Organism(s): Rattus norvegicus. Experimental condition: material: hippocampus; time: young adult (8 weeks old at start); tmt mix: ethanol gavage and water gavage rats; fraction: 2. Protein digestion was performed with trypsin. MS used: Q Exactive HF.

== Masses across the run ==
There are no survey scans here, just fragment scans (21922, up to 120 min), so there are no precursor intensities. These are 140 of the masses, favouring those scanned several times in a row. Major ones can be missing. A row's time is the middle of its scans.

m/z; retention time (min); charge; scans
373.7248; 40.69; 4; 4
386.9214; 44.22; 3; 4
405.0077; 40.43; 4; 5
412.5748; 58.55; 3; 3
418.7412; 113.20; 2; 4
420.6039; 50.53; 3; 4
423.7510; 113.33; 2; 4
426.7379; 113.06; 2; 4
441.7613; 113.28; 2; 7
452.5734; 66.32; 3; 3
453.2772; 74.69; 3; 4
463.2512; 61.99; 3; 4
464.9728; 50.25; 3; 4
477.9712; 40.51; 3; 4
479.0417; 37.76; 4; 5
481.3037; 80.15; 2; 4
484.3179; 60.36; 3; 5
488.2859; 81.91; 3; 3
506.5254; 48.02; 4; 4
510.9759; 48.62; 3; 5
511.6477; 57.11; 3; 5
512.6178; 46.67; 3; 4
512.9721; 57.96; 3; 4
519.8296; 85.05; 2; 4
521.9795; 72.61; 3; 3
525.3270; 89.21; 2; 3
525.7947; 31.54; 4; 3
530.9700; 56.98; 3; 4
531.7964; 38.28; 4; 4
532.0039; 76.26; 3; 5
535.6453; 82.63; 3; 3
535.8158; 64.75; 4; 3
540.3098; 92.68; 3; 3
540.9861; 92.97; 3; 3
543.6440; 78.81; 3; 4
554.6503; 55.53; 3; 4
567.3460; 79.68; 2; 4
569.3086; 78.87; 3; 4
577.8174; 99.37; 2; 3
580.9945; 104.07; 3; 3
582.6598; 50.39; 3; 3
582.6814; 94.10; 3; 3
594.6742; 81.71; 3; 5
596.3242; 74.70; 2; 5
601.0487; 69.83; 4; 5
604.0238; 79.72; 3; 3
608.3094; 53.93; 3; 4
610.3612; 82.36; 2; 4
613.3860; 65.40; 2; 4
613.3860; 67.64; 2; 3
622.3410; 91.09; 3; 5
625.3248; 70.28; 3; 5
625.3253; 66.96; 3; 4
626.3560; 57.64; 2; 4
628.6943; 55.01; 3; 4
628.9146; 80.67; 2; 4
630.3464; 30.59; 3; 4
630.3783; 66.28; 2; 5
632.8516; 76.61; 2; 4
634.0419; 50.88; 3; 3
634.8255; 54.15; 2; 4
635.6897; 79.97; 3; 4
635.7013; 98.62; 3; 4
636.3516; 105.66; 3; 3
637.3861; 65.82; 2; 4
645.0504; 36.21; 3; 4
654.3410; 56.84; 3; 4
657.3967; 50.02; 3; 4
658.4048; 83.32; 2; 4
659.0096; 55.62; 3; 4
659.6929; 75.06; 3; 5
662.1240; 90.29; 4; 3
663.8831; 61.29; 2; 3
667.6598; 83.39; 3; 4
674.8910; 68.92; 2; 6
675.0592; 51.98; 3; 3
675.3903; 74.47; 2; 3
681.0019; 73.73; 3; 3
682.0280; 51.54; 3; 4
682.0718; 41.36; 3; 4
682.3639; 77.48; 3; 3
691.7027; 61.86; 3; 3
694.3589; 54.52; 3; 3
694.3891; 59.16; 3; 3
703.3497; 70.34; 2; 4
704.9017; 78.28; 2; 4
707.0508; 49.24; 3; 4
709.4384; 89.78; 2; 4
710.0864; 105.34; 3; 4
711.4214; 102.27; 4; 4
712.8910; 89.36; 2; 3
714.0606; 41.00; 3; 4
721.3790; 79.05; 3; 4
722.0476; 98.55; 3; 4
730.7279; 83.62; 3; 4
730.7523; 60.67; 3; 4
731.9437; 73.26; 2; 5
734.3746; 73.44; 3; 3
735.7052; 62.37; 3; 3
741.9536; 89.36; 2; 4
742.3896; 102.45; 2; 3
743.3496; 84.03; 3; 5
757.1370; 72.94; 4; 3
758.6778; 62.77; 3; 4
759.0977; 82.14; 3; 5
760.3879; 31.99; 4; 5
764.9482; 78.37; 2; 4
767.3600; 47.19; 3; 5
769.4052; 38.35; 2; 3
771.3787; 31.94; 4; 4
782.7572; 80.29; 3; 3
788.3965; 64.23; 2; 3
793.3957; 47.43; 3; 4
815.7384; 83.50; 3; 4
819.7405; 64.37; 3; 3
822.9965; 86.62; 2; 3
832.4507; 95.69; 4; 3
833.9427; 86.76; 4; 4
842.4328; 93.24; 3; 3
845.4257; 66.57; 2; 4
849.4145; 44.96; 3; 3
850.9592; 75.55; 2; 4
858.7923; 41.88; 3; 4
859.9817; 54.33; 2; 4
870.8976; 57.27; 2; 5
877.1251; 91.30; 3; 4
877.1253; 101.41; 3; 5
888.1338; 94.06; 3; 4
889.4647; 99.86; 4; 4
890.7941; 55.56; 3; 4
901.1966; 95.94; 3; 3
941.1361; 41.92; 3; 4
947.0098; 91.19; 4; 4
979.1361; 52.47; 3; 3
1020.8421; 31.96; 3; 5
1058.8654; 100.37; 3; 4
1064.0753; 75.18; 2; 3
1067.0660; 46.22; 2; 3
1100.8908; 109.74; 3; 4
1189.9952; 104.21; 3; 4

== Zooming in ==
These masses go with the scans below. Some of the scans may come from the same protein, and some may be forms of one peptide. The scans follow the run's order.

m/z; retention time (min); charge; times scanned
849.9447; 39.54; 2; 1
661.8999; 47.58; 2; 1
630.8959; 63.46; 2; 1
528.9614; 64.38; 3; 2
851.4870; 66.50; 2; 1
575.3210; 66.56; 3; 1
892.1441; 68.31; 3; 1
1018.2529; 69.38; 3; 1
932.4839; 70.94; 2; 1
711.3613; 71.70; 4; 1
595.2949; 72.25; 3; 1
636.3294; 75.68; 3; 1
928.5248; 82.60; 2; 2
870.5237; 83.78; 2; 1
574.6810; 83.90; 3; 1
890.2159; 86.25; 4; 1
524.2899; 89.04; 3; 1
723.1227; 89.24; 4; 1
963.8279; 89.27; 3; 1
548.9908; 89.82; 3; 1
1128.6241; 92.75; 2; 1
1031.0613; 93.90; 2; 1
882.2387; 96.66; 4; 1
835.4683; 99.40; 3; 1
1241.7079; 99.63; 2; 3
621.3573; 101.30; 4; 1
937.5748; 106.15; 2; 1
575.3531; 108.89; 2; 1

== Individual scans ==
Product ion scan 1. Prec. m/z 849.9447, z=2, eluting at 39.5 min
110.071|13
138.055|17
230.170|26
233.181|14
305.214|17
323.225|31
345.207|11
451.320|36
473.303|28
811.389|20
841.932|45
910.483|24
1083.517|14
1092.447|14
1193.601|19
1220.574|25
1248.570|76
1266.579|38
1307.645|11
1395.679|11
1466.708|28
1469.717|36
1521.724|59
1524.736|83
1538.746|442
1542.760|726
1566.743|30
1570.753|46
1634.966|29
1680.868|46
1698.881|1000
Top hit: (+304.21)-SNGPENWHK(+304.21) plus a sodium ion in place of a proton (+21.982 Da), site not determined
Probability: 40%
Alternative assignments: something else - 60%
Labelled peaks:
1698.881: prec
1248.570: b8
451.320: y1
1220.574: a8
811.389: b5
1193.601: y7
305.214: intact tag
110.071: imm(H)
1307.645: y8

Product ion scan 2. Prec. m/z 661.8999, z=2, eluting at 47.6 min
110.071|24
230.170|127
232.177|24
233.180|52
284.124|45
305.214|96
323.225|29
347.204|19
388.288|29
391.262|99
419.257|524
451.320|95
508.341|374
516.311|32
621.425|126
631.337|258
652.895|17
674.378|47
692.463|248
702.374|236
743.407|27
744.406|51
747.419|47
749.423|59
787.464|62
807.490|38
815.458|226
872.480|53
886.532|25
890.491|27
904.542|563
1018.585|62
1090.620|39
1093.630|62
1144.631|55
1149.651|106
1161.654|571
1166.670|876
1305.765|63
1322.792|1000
Top hit: (+304.21)-NPDAIGK(+304.21)
Probability: 99%
Labelled peaks:
1322.792: prec
904.542: y6
419.257: b1
508.341: y2
631.337: b3
692.463: y4
702.374: b4
815.458: b5
621.425: y3
391.262: a1
305.214: intact tag
451.320: y1
787.464: a5
872.480: b6
674.378: a4
284.124: int. PDA
807.490: y5
516.311: b2
886.532: y6-H2O
652.895: prec-H2O^2+

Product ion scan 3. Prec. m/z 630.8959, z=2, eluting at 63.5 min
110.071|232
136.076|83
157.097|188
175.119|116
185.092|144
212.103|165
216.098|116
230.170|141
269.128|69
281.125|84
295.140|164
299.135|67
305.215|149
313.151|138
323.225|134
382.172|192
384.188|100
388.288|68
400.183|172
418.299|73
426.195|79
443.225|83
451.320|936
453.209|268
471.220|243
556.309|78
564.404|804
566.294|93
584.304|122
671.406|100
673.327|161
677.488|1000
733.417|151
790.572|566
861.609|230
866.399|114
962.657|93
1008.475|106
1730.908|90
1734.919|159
Top hit: SPNTAILIK(+304.21)
Probability: 99%
Labelled peaks:
677.488: y3
451.320: y1
564.404: y2
790.572: y4
453.209: b5-H2O
471.220: b5
861.609: y5
382.172: b4-H2O
157.097: a2
400.183: b4
212.103: int. PN
295.140: int. PNT-H2O
305.215: intact tag
185.092: b2
313.151: int. PNT
584.304: b6
216.098: int. NT
384.188: int. PNTA
962.657: y6
566.294: b6-H2O
281.125: b3-H2O
443.225: a5
556.309: a6
299.135: b3

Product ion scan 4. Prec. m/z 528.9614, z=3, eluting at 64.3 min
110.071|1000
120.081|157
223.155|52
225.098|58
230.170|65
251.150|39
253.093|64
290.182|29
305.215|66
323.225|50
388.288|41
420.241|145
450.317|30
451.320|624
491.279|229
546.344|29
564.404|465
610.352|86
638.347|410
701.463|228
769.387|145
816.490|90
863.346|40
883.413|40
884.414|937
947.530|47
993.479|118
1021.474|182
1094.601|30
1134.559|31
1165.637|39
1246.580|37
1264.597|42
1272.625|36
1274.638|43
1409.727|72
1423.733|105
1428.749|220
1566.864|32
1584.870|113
Top hit: (+304.21)-DAFMDHLK(+304.21)
Probability: 99%
Labelled peaks:
110.071: imm(H)
884.414: b5
451.320: y1
564.404: y2
638.347: b3
491.279: b2
701.463: y3
1021.474: b6
120.081: imm(F)
769.387: b4
420.241: b1
993.479: a6
1584.870: prec
816.490: y4
610.352: a3
305.215: intact tag
253.093: int. DH
225.098: int. DH-CO
223.155: int. HL-CO
947.530: y5
1165.637: y7
251.150: int. HL
1134.559: b7
1094.601: y6

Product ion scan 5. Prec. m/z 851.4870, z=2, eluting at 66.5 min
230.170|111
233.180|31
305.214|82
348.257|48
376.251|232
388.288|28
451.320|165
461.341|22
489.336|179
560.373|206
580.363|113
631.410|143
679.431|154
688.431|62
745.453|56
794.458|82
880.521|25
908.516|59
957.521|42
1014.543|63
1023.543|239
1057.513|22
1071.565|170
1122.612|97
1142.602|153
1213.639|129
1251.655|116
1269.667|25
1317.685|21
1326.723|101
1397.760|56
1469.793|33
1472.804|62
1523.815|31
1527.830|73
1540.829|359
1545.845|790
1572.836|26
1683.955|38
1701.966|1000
Top hit: (+304.21)-ALAAGGYDVEK(+304.21)
Probability: 99%
Labelled peaks:
1701.966: prec
1023.543: b8
376.251: b1
560.373: b3
489.336: b2
1071.565: y7
451.320: y1
679.431: y3
1142.602: y8
631.410: b4
1213.639: y9
1251.655: b10
580.363: y2
1326.723: y10
1122.612: b9
794.458: y4
305.214: intact tag
1014.543: y6
688.431: b5
908.516: b7
745.453: b6
348.257: a1
957.521: y5
880.521: a7
461.341: a2

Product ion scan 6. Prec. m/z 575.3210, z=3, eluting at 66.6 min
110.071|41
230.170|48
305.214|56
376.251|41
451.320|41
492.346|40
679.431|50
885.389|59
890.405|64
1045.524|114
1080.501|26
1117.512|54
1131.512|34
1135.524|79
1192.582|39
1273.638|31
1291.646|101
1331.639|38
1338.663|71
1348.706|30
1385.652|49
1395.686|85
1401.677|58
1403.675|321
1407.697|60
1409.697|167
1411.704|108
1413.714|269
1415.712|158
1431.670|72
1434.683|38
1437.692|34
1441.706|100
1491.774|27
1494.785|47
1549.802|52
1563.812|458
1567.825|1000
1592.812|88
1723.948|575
Top hit: no confident match

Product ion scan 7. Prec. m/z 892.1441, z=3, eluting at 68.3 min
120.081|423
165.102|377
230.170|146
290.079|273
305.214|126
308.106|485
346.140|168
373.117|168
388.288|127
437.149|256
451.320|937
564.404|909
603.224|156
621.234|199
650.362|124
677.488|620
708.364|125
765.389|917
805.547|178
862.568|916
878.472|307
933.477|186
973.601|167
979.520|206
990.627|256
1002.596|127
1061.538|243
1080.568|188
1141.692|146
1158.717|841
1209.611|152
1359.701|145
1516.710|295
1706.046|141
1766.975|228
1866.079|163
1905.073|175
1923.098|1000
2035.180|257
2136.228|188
Top hit: FC(+57.02)ETTIGC(+57.02)K(+304.21)DPAQGQLLK(+304.21)
Probability: 99%
Labelled peaks:
1923.098: y12
451.320: y1
765.389: int. GC(+57.02)K(+304.21)D
862.568: y5
564.404: y2
1158.717: y8
677.488: y3
308.106: b2
120.081: imm(F)
1516.710: b10
290.079: int. C(+57.02)E
990.627: y6
437.149: b3
621.234: b5-H2O
805.547: y4
1905.073: y12-H2O
973.601: y6-NH3
1866.079: y11
1141.692: y8-NH3
1706.046: y10
305.214: intact tag
708.364: int. C(+57.02)K(+304.21)D
650.362: int. GC(+57.02)K(+304.21)

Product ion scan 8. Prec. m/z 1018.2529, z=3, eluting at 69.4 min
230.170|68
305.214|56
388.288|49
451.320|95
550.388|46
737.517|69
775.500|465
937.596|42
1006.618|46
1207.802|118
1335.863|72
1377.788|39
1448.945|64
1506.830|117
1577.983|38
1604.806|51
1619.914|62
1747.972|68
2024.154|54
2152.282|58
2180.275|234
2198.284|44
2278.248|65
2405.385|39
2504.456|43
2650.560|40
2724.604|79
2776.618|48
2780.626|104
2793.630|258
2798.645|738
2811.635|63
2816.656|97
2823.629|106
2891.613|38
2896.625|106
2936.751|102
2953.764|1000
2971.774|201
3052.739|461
Top hit: (+304.21)-K(+304.21)AES(+79.97)EELEIQK(+304.21)PQVK(+304.21)
Probability: 99%
Labelled peaks:
775.500: y4
3052.739: prec
2180.275: b11-H3PO4
1207.802: y5
1506.830: b8-H3PO4
451.320: y1
1335.863: y6
737.517: b1
1747.972: b10-H3PO4
2278.248: b11
1448.945: y7
1619.914: b9-H3PO4
305.214: intact tag
1604.806: b8
550.388: y2
1006.618: b4-H3PO4
2504.456: b14-H3PO4
937.596: b3
1377.788: b7-H3PO4
2405.385: b13-H3PO4
1577.983: y8

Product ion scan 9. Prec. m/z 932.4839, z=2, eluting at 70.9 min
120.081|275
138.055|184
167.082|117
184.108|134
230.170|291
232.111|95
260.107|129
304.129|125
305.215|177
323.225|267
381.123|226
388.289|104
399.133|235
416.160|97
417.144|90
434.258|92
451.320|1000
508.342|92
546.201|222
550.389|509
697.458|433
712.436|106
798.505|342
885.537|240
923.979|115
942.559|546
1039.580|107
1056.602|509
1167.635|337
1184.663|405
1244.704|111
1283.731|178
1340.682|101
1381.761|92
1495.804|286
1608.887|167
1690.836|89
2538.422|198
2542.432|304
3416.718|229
Top hit: QMSSFVQNGSTFVK(+304.21)
Probability: 99%
Labelled peaks:
451.320: y1
942.559: y6
550.389: y2
1056.602: y7
697.458: y3
1184.663: y8
798.505: y4
1167.635: y8-NH3
120.081: imm(F)
885.537: y5
1283.731: y9
305.215: intact tag
260.107: b2
923.979: prec-NH3^2+
1039.580: y7-NH3
416.160: b4-H2O
232.111: a2
417.144: b4-NH3

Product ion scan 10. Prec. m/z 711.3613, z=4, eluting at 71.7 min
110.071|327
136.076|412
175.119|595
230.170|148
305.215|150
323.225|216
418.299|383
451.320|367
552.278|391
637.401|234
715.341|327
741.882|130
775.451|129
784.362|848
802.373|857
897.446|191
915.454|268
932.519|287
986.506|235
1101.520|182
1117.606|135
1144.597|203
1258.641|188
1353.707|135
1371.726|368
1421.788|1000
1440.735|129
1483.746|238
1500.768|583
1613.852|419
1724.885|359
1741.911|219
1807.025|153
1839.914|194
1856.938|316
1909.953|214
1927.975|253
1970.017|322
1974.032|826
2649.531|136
Top hit: (+304.21)-SC(+57.02)YSLADQLELNPDFSRPNRR
Probability: 99%
Labelled peaks:
802.373: b4
784.362: b4-H2O
175.119: y1
1500.768: y12
1613.852: y13
136.076: imm(Y)
552.278: b2
1371.726: y11
1724.885: y14-NH3
715.341: b3
1856.938: y15
932.519: y7
915.454: b5
1927.975: y16
1483.746: y12-NH3
1741.911: y14
1909.953: y16-H2O
1144.597: y9
1839.914: y15-NH3
897.446: b5-H2O
1258.641: y10
1101.520: b7
305.215: intact tag
1353.707: y11-H2O
741.882: y12-H2O^2+

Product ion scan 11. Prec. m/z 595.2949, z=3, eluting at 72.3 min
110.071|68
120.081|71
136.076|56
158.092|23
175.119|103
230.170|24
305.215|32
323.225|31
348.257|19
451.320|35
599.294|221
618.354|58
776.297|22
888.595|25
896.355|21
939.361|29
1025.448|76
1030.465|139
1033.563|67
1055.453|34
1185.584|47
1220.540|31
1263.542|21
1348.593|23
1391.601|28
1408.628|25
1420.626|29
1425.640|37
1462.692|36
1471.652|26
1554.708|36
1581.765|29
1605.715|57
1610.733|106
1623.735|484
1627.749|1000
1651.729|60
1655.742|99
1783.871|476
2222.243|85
Top hit: (+304.21)-AGAGGPLYGDGYGFR and a sodium ion in place of a proton (+21.982 Da), position not fixed by the fragments
Probability: 40%
Alternative assignments: something else - 60%
Labelled peaks:
1783.871: prec
599.294: y5
175.119: y1
120.081: imm(F)
618.354: b5
136.076: imm(Y)
1185.584: b10
1462.692: b13
305.215: intact tag
939.361: y8-NH3
1391.601: y14-NH3
1408.628: y14
158.092: y1-NH3
776.297: y7-NH3
1263.542: y12-NH3
348.257: a1

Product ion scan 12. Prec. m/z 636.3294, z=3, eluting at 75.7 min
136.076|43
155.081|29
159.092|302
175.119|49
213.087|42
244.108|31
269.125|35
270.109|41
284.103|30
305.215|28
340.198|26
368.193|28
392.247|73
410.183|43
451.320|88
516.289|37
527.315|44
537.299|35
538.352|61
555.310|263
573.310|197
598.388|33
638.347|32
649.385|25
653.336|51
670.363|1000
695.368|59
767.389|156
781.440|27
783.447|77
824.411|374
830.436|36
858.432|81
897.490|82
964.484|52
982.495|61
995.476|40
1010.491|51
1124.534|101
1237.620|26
Top hit: (+304.21)-SYPDGWNLPGGGVQR
Probability: 99%
Labelled peaks:
670.363: y7
824.411: b5
159.092: imm(W)
555.310: b2
573.310: y6
767.389: b4
1124.534: b7
897.490: y9
783.447: y8
392.247: b1
982.495: a6
1010.491: b6
653.336: y7-NH3
175.119: y1
527.315: a2
136.076: imm(Y)
213.087: int. PD
270.109: int. PDG
516.289: y5
269.125: int. PGGG
537.299: b2-H2O
244.108: int. GW
155.081: int. PG
305.215: intact tag
368.193: int. PGGGV
1237.620: b8

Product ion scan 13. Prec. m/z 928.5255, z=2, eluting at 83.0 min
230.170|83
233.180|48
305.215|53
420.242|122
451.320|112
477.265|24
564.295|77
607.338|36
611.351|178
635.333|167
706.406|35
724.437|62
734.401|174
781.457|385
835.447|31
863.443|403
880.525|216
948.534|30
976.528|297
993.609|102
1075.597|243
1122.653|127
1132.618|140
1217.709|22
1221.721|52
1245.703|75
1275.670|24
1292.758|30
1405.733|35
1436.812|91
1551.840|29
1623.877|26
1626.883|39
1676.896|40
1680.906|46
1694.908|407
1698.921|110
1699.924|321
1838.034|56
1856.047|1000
Top hit: (+304.21)-DGSAVEIVGLC(+57.02)K(+304.21)
Probability: 99%
Labelled peaks:
1856.047: prec
863.443: b6
781.457: y4
976.528: b7
1075.597: b8
880.525: y5
611.351: y2
734.401: b5
635.333: b4
1132.618: b9
1122.653: y7
420.242: b1
451.320: y1
993.609: y6
1436.812: y11
564.295: b3
1245.703: b10
724.437: y3
305.215: intact tag
1221.721: y8
607.338: a4
1405.733: b11
706.406: a5
835.447: a6
948.534: a7
1292.758: y9
477.265: b2
1217.709: a10

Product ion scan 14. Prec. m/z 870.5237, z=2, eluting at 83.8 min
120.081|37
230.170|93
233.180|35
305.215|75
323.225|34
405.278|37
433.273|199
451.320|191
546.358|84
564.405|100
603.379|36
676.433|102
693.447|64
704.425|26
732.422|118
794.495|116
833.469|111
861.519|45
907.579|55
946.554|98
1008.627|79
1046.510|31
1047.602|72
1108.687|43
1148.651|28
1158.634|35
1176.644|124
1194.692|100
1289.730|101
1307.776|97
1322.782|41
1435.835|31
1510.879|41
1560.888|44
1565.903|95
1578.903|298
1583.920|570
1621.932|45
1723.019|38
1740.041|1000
Top hit: (+304.21)-QLGETLTELK(+304.21)
Probability: 99%
Labelled peaks:
1740.041: prec
433.273: b1
451.320: y1
1176.644: b8
732.422: b4
794.495: y4
833.469: b5
1289.730: b9
564.405: y2
1194.692: y8
946.554: b6
1307.776: y9
546.358: b2
1008.627: y6
305.215: intact tag
1047.602: b7
693.447: y3
907.579: y5
861.519: prec-H2O^2+
405.278: a1
603.379: b3
1158.634: b8-H2O
1148.651: a8
704.425: a4

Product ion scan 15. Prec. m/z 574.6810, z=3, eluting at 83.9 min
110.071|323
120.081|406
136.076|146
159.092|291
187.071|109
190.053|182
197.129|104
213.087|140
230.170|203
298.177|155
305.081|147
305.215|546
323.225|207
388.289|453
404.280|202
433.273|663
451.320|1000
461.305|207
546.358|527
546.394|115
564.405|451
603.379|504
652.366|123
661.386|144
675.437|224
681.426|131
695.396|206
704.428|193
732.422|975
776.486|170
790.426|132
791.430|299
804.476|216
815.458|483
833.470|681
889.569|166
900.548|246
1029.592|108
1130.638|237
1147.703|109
Against scan 14, the neutral mass is about 18.01 Da lighter. Recurring here: scan 14's b1, b2, b3, b4, b5, y1 and y2. Shifted by that mass: that scan's y3 to 675.437, y4 to 776.486, y5 to 889.569.
Top hit: (+304.21)-QLGETLTE(-18.01)LK(+304.21)
Probability: 55%
Alternative assignments: (+304.21)-QLGETLT(-18.01)ELK(+304.21) - 30%
The doubt is over which residue is modified.
Labelled peaks for the leading candidate:
451.320: y1
732.422: b4
833.470: b5
433.273: b1
305.215: intact tag
546.358: b2
603.379: b3
815.458: b5-H2O
564.405: y2
675.437: y3
704.428: a4
776.486: y4
889.569: y5
213.087: int. TE(-18.01)
546.394: y2-H2O
187.071: int. GE
1029.592: b7-H2O

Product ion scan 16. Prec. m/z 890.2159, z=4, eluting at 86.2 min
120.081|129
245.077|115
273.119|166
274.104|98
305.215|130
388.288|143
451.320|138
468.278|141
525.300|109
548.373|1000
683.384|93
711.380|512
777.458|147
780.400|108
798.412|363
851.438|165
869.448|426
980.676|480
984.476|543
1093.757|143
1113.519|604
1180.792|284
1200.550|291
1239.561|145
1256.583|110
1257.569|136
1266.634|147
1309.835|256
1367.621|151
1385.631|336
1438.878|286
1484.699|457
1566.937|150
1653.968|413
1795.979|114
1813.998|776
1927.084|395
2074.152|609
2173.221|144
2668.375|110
Top hit: (+304.21)-YGWSADESGQVFIC(+57.02)SQEESIK(+304.21)PK(+304.21)
Probability: 99%
Labelled peaks:
548.373: y2
1813.998: y10
2074.152: y12
1113.519: b7
984.476: b6
711.380: b3
980.676: y3
1484.699: b11
869.448: b5
1653.968: y9
1927.084: y11
798.412: b4
1385.631: b10
1200.550: b8
1438.878: y7
1180.792: y5
1309.835: y6
273.119: int. SGQ
851.438: b5-H2O
1367.621: b10-H2O
1566.937: y8
1239.561: b9-H2O
2173.221: y13
1093.757: y4
468.278: b1
451.320: y1
1257.569: b9
305.215: intact tag
120.081: imm(F)
245.077: int. DE
1795.979: y10-H2O
525.300: b2
780.400: b4-H2O
274.104: int. SAD
683.384: a3

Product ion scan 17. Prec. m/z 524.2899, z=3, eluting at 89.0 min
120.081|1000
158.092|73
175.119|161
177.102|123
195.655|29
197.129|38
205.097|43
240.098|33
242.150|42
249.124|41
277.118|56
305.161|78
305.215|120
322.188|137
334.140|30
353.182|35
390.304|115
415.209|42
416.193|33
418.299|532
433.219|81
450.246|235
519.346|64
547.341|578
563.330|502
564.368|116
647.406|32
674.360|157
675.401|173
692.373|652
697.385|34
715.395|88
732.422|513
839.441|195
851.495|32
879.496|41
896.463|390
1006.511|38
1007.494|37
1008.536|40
Top hit: (+304.21)-LEQGFELQFR
Probability: 99%
Labelled peaks:
120.081: imm(F)
692.373: y5
547.341: b2
418.299: b1
732.422: b4
563.330: y4
896.463: y7
450.246: y3
839.441: y6
675.401: b3
175.119: y1
674.360: y5-H2O
322.188: y2
177.102: int. GF-CO
305.215: intact tag
390.304: a1
715.395: b4-NH3
433.219: y3-NH3
305.161: y2-NH3
158.092: y1-NH3
519.346: a2
277.118: int. FE
205.097: int. GF
242.150: int. LQ
249.124: int. FE-CO
879.496: b5
1008.536: b6
1006.511: y8-H2O
1007.494: y8-NH3
647.406: a3
851.495: a5
334.140: int. GFE

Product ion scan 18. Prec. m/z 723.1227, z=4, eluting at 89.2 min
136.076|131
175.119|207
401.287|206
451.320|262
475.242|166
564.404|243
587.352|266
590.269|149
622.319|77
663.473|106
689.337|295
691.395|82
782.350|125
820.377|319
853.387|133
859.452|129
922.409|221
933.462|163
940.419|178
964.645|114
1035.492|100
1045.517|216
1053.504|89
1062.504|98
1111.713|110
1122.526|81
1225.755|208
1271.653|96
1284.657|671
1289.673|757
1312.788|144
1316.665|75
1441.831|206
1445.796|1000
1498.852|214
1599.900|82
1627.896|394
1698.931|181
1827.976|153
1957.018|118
Top hit: (+304.21)-K(+304.21)LNFNSEGEAEELMVDNWR
Probability: 99%
Labelled peaks:
1627.896: b9
820.377: y6
689.337: y5
1498.852: b8
1225.755: b5
175.119: y1
1441.831: b7
1698.931: b10
475.242: y3
933.462: y7
1827.976: b11
590.269: y4
1312.788: b6
1957.018: b12
964.645: b3
1111.713: b4
1062.504: y8
1599.900: a9

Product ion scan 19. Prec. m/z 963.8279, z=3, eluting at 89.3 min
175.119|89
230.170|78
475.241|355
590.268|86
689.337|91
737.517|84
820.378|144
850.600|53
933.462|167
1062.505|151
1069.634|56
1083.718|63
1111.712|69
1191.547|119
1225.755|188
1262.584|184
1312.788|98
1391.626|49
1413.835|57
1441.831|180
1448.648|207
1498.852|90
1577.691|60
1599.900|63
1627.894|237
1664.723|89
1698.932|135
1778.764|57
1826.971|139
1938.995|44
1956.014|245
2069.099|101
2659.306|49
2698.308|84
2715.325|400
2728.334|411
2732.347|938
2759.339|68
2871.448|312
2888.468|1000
The same neutral mass as scan 18, in a different charge state and at about the same time. Recurring here: scan 18's b10, y1, y3, y4, y5, y6, y7 and y8.
Top hit: (+304.21)-K(+304.21)LNFNSEGEAEELMVDNWR
Probability: 99%
Labelled peaks:
475.241: y3
1627.894: b9
1448.648: y12
1225.755: b5
1262.584: y10
1441.831: b7
933.462: y7
1062.505: y8
820.378: y6
1698.932: b10
1191.547: y9
1312.788: b6
689.337: y5
1498.852: b8
1664.723: y14
175.119: y1
590.268: y4
737.517: b1
1111.712: b4
1083.718: a4
1599.900: a9
1577.691: y13
1778.764: y15
1413.835: a7
850.600: b2
1391.626: y11
1938.995: b12-H2O

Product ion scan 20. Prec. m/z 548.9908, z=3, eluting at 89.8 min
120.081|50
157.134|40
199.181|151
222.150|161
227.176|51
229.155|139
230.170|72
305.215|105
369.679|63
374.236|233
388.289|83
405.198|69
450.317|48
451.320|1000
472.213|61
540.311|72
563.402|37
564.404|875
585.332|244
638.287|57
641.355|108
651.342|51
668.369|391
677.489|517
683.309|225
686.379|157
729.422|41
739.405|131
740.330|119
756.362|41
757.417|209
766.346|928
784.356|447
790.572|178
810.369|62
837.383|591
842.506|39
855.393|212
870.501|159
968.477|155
Against scan 3, the neutral mass is about 384.17 Da heavier. Shared peaks include scan 3's y1, y2, y3 and y4. Shifted by that mass: scan 3's b3 to 683.309, b4 to 784.356, b5 to 855.393, b6 to 968.477.
Top hit: (+304.21)-S(+79.97)PNTAILIK(+304.21)
Probability: 99%
Labelled peaks:
451.320: y1
766.346: b4-H2O
564.404: y2
837.383: b5-H2O
677.489: y3
784.356: b4
585.332: b3-H3PO4
683.309: b3
855.393: b5
757.417: b5-H3PO4
790.572: y4
870.501: b6-H3PO4
686.379: b4-H3PO4
968.477: b6
199.181: int. IL-CO
305.215: intact tag
472.213: b1
227.176: int. IL
756.362: a4

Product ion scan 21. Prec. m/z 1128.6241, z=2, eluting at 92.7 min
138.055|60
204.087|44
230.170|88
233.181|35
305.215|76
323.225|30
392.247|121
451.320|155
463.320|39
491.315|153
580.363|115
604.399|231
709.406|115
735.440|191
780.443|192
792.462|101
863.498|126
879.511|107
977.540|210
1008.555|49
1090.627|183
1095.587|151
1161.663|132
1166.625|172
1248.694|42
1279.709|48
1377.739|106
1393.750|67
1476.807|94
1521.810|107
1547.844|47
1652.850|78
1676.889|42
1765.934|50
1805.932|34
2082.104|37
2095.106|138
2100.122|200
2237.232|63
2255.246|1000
Top hit: (+304.21)-SVLMGANIASEVAEEK(+304.21)
Probability: 99%
Labelled peaks:
604.399: b3
977.540: b7
780.443: y4
735.440: b4
1090.627: b8
1166.625: y8
451.320: y1
491.315: b2
1095.587: y7
1161.663: b9
863.498: b6
392.247: b1
580.363: y2
709.406: y3
1521.810: y12
879.511: y5
1377.739: b11
792.462: b5
1476.807: b12
1652.850: y13
305.215: intact tag
1393.750: y10
1765.934: y14
1008.555: y6
1279.709: y9
1547.844: b13
1248.694: b10
1676.889: b14
463.320: a2
1805.932: b15

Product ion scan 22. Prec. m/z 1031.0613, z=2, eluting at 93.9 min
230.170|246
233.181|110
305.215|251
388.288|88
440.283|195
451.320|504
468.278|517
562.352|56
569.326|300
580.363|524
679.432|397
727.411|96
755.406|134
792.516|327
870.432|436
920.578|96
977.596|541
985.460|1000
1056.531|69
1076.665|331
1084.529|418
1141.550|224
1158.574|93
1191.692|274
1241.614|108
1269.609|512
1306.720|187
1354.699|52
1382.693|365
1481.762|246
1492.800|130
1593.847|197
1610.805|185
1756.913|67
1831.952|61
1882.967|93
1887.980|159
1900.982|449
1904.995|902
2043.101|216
Top hit: (+304.21)-YTWDDVGQLVEK(+304.21)
Probability: 99%
Labelled peaks:
985.460: b5
977.596: y6
580.363: y2
468.278: b1
1269.609: b8
451.320: y1
870.432: b4
1084.529: b6
679.432: y3
1382.693: b9
1076.665: y7
792.516: y4
569.326: b2
1191.692: y8
305.215: intact tag
1481.762: b10
1141.550: b7
1593.847: y11
440.283: a1
1306.720: y9
1610.805: b11
755.406: b3
1492.800: y10
1241.614: a8
920.578: y5
727.411: a3
1056.531: a6
562.352: y2-H2O
1354.699: a9

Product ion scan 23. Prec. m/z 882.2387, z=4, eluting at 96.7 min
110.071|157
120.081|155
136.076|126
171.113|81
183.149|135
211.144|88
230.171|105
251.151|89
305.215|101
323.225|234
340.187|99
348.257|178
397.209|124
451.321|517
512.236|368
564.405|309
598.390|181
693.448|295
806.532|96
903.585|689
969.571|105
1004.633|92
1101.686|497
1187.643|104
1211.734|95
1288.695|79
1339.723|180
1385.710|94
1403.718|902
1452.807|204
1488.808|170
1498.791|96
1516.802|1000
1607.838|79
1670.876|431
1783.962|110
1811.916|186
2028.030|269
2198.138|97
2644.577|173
Top hit: (+304.21)-IHISDVM(+15.99)ATDLPGLEDLGVQPTPLELK(+304.21)
Probability: 99%
Labelled peaks:
1516.802: b11
1403.718: b10
903.585: y5
451.321: y1
1101.686: y7
1670.876: b13
512.236: int. PGLED
564.405: y2
693.448: y3
2028.030: b16
1452.807: b11-CH4SO
1339.723: b10-CH4SO
1488.808: a11
110.071: imm(H)
183.149: int. LP-CO
397.209: int. PGLE
1783.962: b14
969.571: b6
1187.643: b8
305.215: intact tag
340.187: int. PLE
2198.138: b18
806.532: y4
1498.791: b11-H2O
1211.734: y8-H2O
1385.710: b10-H2O
1004.633: y6
251.151: int. HI
211.144: int. LP
171.113: int. GL
1288.695: b9

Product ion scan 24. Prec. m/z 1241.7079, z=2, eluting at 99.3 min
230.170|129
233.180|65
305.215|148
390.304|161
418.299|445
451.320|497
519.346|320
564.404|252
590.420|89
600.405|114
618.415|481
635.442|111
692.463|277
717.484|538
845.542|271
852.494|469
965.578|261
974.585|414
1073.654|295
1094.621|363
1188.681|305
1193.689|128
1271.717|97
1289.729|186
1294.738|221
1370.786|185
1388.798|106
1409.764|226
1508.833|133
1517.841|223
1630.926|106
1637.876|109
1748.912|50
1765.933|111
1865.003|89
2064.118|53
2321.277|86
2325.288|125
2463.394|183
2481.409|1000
Top hit: (+304.21)-ITVVQEVDTVEIC(+57.02)GALK(+304.21)
Probability: 99%
Labelled peaks:
717.484: b4
451.320: y1
618.415: b3
852.494: y5
418.299: b1
974.585: b6
1094.621: y7
519.346: b2
1188.681: b8
1073.654: b7
692.463: y4
845.542: b5
965.578: y6
564.404: y2
1409.764: y10
1517.841: b11
1294.738: y9
1289.729: b9
1370.786: b10-H2O
390.304: a1
305.215: intact tag
1508.833: y11
1193.689: y8
600.405: b3-H2O
1765.933: y13
635.442: y3
1637.876: y12
1388.798: b10
1630.926: b12
1271.717: b9-H2O
1865.003: y14
590.420: a3
1748.912: y13-NH3

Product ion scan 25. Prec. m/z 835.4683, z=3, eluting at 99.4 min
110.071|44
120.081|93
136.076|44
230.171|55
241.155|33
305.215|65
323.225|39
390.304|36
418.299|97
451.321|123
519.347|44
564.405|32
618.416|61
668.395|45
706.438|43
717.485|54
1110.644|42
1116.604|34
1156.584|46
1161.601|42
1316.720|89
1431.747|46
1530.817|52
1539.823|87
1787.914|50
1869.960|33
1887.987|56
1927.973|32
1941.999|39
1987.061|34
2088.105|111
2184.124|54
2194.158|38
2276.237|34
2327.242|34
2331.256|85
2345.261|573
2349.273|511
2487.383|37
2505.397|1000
Compared with scan 24, this peptide measures about 21.98 Da heavier. The peaks in common include that scan's b1, b2, b3, b4, y1 and y2. Shifted by that mass: that scan's b11 to 1539.823, y7 to 1116.604, y9 to 1316.720, y10 to 1431.747, y11 to 1530.817.
Top hit: (+304.21)-ITVVQEVDTVEIC(+57.02)GALK(+304.21) with a sodium ion in place of a proton (+21.982 Da) (unlocalised)
Probability: 90%
Labelled peaks:
451.321: y1
418.299: b1
1316.720: y9
1539.823: b11
305.215: intact tag
618.416: b3
717.485: b4
1530.817: y11
1787.914: y13
1431.747: y10
519.347: b2
390.304: a1
1116.604: y7
1869.960: b14
564.405: y2

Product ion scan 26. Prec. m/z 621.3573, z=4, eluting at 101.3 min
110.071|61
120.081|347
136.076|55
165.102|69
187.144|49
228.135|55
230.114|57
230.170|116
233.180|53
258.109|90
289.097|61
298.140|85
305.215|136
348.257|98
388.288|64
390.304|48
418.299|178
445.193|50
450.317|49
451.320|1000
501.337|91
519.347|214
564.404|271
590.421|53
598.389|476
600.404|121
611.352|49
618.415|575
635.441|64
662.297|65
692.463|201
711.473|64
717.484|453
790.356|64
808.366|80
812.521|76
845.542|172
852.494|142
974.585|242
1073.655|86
The same neutral mass as scan 24, in a different charge state, but 2 min later. Shared peaks include that scan's b5, b6, b7, y1, y2, y3, y4 and y5.
Top hit: (+304.21)-ITVVQEVDTVEIC(+57.02)GALK(+304.21)
Probability: 99%
Labelled peaks:
451.320: y1
618.415: b3
717.484: b4
564.404: y2
974.585: b6
519.347: b2
692.463: y4
418.299: b1
845.542: b5
852.494: y5
305.215: intact tag
600.404: b3-H2O
501.337: b2-H2O
258.109: int. QE
1073.655: b7
635.441: y3
289.097: int. C(+57.02)GA
230.114: int. QE-CO
228.135: int. VQ
590.421: a3
445.193: int. EVDT
390.304: a1

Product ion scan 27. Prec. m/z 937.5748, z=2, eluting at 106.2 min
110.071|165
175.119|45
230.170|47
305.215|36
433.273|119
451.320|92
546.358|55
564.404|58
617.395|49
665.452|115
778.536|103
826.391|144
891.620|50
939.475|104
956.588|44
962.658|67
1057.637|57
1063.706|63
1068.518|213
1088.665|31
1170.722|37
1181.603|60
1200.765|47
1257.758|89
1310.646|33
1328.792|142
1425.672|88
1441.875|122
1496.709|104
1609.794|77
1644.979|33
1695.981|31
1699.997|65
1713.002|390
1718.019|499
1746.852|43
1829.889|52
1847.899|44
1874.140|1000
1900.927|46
Top hit: (+304.21)-QIASLTGLVQSALLR
Probability: 99%
Labelled peaks:
1874.140: prec
1328.792: y13
1441.875: y14
433.273: b1
1257.758: y12
1057.637: y10
546.358: b2
617.395: b3
175.119: y1
956.588: y9
1170.722: y11
305.215: intact tag
1088.665: b8

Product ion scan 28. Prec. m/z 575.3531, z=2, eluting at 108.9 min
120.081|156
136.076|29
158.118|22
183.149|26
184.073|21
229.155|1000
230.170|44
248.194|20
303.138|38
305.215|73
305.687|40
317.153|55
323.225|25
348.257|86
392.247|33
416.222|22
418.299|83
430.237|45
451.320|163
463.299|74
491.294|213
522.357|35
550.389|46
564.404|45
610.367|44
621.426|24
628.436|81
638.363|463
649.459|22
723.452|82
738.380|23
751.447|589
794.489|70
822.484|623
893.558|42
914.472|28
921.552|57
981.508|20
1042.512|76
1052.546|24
Top hit: (+304.21)-WFLAVPL
Probability: 90%
Labelled peaks:
229.155: y2
822.484: b4
751.447: b3
638.363: b2
491.294: b1
120.081: imm(F)
723.452: a3
463.299: a1
305.215: intact tag
794.489: a4
921.552: b5
610.367: a2
893.558: a5

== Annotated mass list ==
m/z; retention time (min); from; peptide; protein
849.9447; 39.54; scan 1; (+304.21)-SNGPENWHK(+304.21) with a sodium ion in place of a proton (+21.982 Da) (unlocalised) (only a guess); Ca2, if the peptide is right
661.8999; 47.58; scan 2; (+304.21)-NPDAIGK(+304.21); Ndufa9 (or a close relative)
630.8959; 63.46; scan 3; SPNTAILIK(+304.21); Srcin1
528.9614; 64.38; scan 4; (+304.21)-DAFMDHLK(+304.21); Srcin1
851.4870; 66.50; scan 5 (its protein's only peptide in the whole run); (+304.21)-ALAAGGYDVEK(+304.21); H1-5 (rests on one peptide)
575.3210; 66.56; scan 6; not assigned; -
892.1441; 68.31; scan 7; FC(+57.02)ETTIGC(+57.02)K(+304.21)DPAQGQLLK(+304.21); Gpd1
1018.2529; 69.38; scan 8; (+304.21)-K(+304.21)AES(+79.97)EELEIQK(+304.21)PQVK(+304.21); Srcin1
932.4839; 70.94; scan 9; QMSSFVQNGSTFVK(+304.21); Agl
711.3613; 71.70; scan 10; (+304.21)-SC(+57.02)YSLADQLELNPDFSRPNRR; Agl
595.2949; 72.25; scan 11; (+304.21)-AGAGGPLYGDGYGFR, carrying a sodium ion in place of a proton (+21.982 Da) at an undetermined site (only a guess); Srcin1, if the peptide is right
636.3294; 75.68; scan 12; (+304.21)-SYPDGWNLPGGGVQR; Folh1
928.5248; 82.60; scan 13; (+304.21)-DGSAVEIVGLC(+57.02)K(+304.21); Agl
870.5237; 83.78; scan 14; (+304.21)-QLGETLTELK(+304.21); Srcin1
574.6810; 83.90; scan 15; (+304.21)-QLGETLTE(-18.01)LK(+304.21) (site uncertain); Srcin1
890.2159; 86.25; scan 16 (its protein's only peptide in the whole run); (+304.21)-YGWSADESGQVFIC(+57.02)SQEESIK(+304.21)PK(+304.21); Eif3k (rests on one peptide)
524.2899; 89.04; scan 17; (+304.21)-LEQGFELQFR; Agl
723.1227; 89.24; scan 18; (+304.21)-K(+304.21)LNFNSEGEAEELMVDNWR; Ca2
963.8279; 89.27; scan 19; (+304.21)-K(+304.21)LNFNSEGEAEELMVDNWR; Ca2
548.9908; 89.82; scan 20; (+304.21)-S(+79.97)PNTAILIK(+304.21); Srcin1
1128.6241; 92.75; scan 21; (+304.21)-SVLMGANIASEVAEEK(+304.21); Gpd1
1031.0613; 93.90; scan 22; (+304.21)-YTWDDVGQLVEK(+304.21); Agl
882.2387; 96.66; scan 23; (+304.21)-IHISDVM(+15.99)ATDLPGLEDLGVQPTPLELK(+304.21); Ndufa9
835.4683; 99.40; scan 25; (+304.21)-ITVVQEVDTVEIC(+57.02)GALK(+304.21) + a sodium ion in place of a proton (+21.982 Da) (site open); Gpd1
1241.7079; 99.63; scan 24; (+304.21)-ITVVQEVDTVEIC(+57.02)GALK(+304.21); Gpd1
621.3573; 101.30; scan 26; (+304.21)-ITVVQEVDTVEIC(+57.02)GALK(+304.21); Gpd1
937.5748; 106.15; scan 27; (+304.21)-QIASLTGLVQSALLR; Srcin1
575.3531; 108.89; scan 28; (+304.21)-WFLAVPL; Ndufa9

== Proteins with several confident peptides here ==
- Scans 2, 23 and 28: 3 peptides of NADH dehydrogenase [ubiquinone] 1 alpha subcomplex subunit 9, mitochondrial (Ndufa9, Q5BK63). These scans cover residues 222-228, 255-261 and 322-348 of its 377 residues. 1 of the peptides could also come from a close relative.
- Scans 3, 4, 8, 14, 15, 20 and 27: 5 peptides of SRC kinase signaling inhibitor 1 (Srcin1, Q9QXY2). These scans cover residues 115-122, 260-268, 609-623, 802-811 and 1074-1088 of its 1197 residues. Scan 11 may belong here too.
- Scans 7, 21, 24, 25 and 26: 3 peptides of Glycerol-3-phosphate dehydrogenase [NAD(+)], cytoplasmic (Gpd1, O35077). These scans cover residues 145-178 and 188-204 of its 349 residues.
- Scans 9, 10, 13, 17 and 22: 5 peptides of Glycogen debranching enzyme (Agl, A6HVA9). These scans cover residues 25-34, 171-203, 1025-1038 and 1280-1291 of its 1532 residues.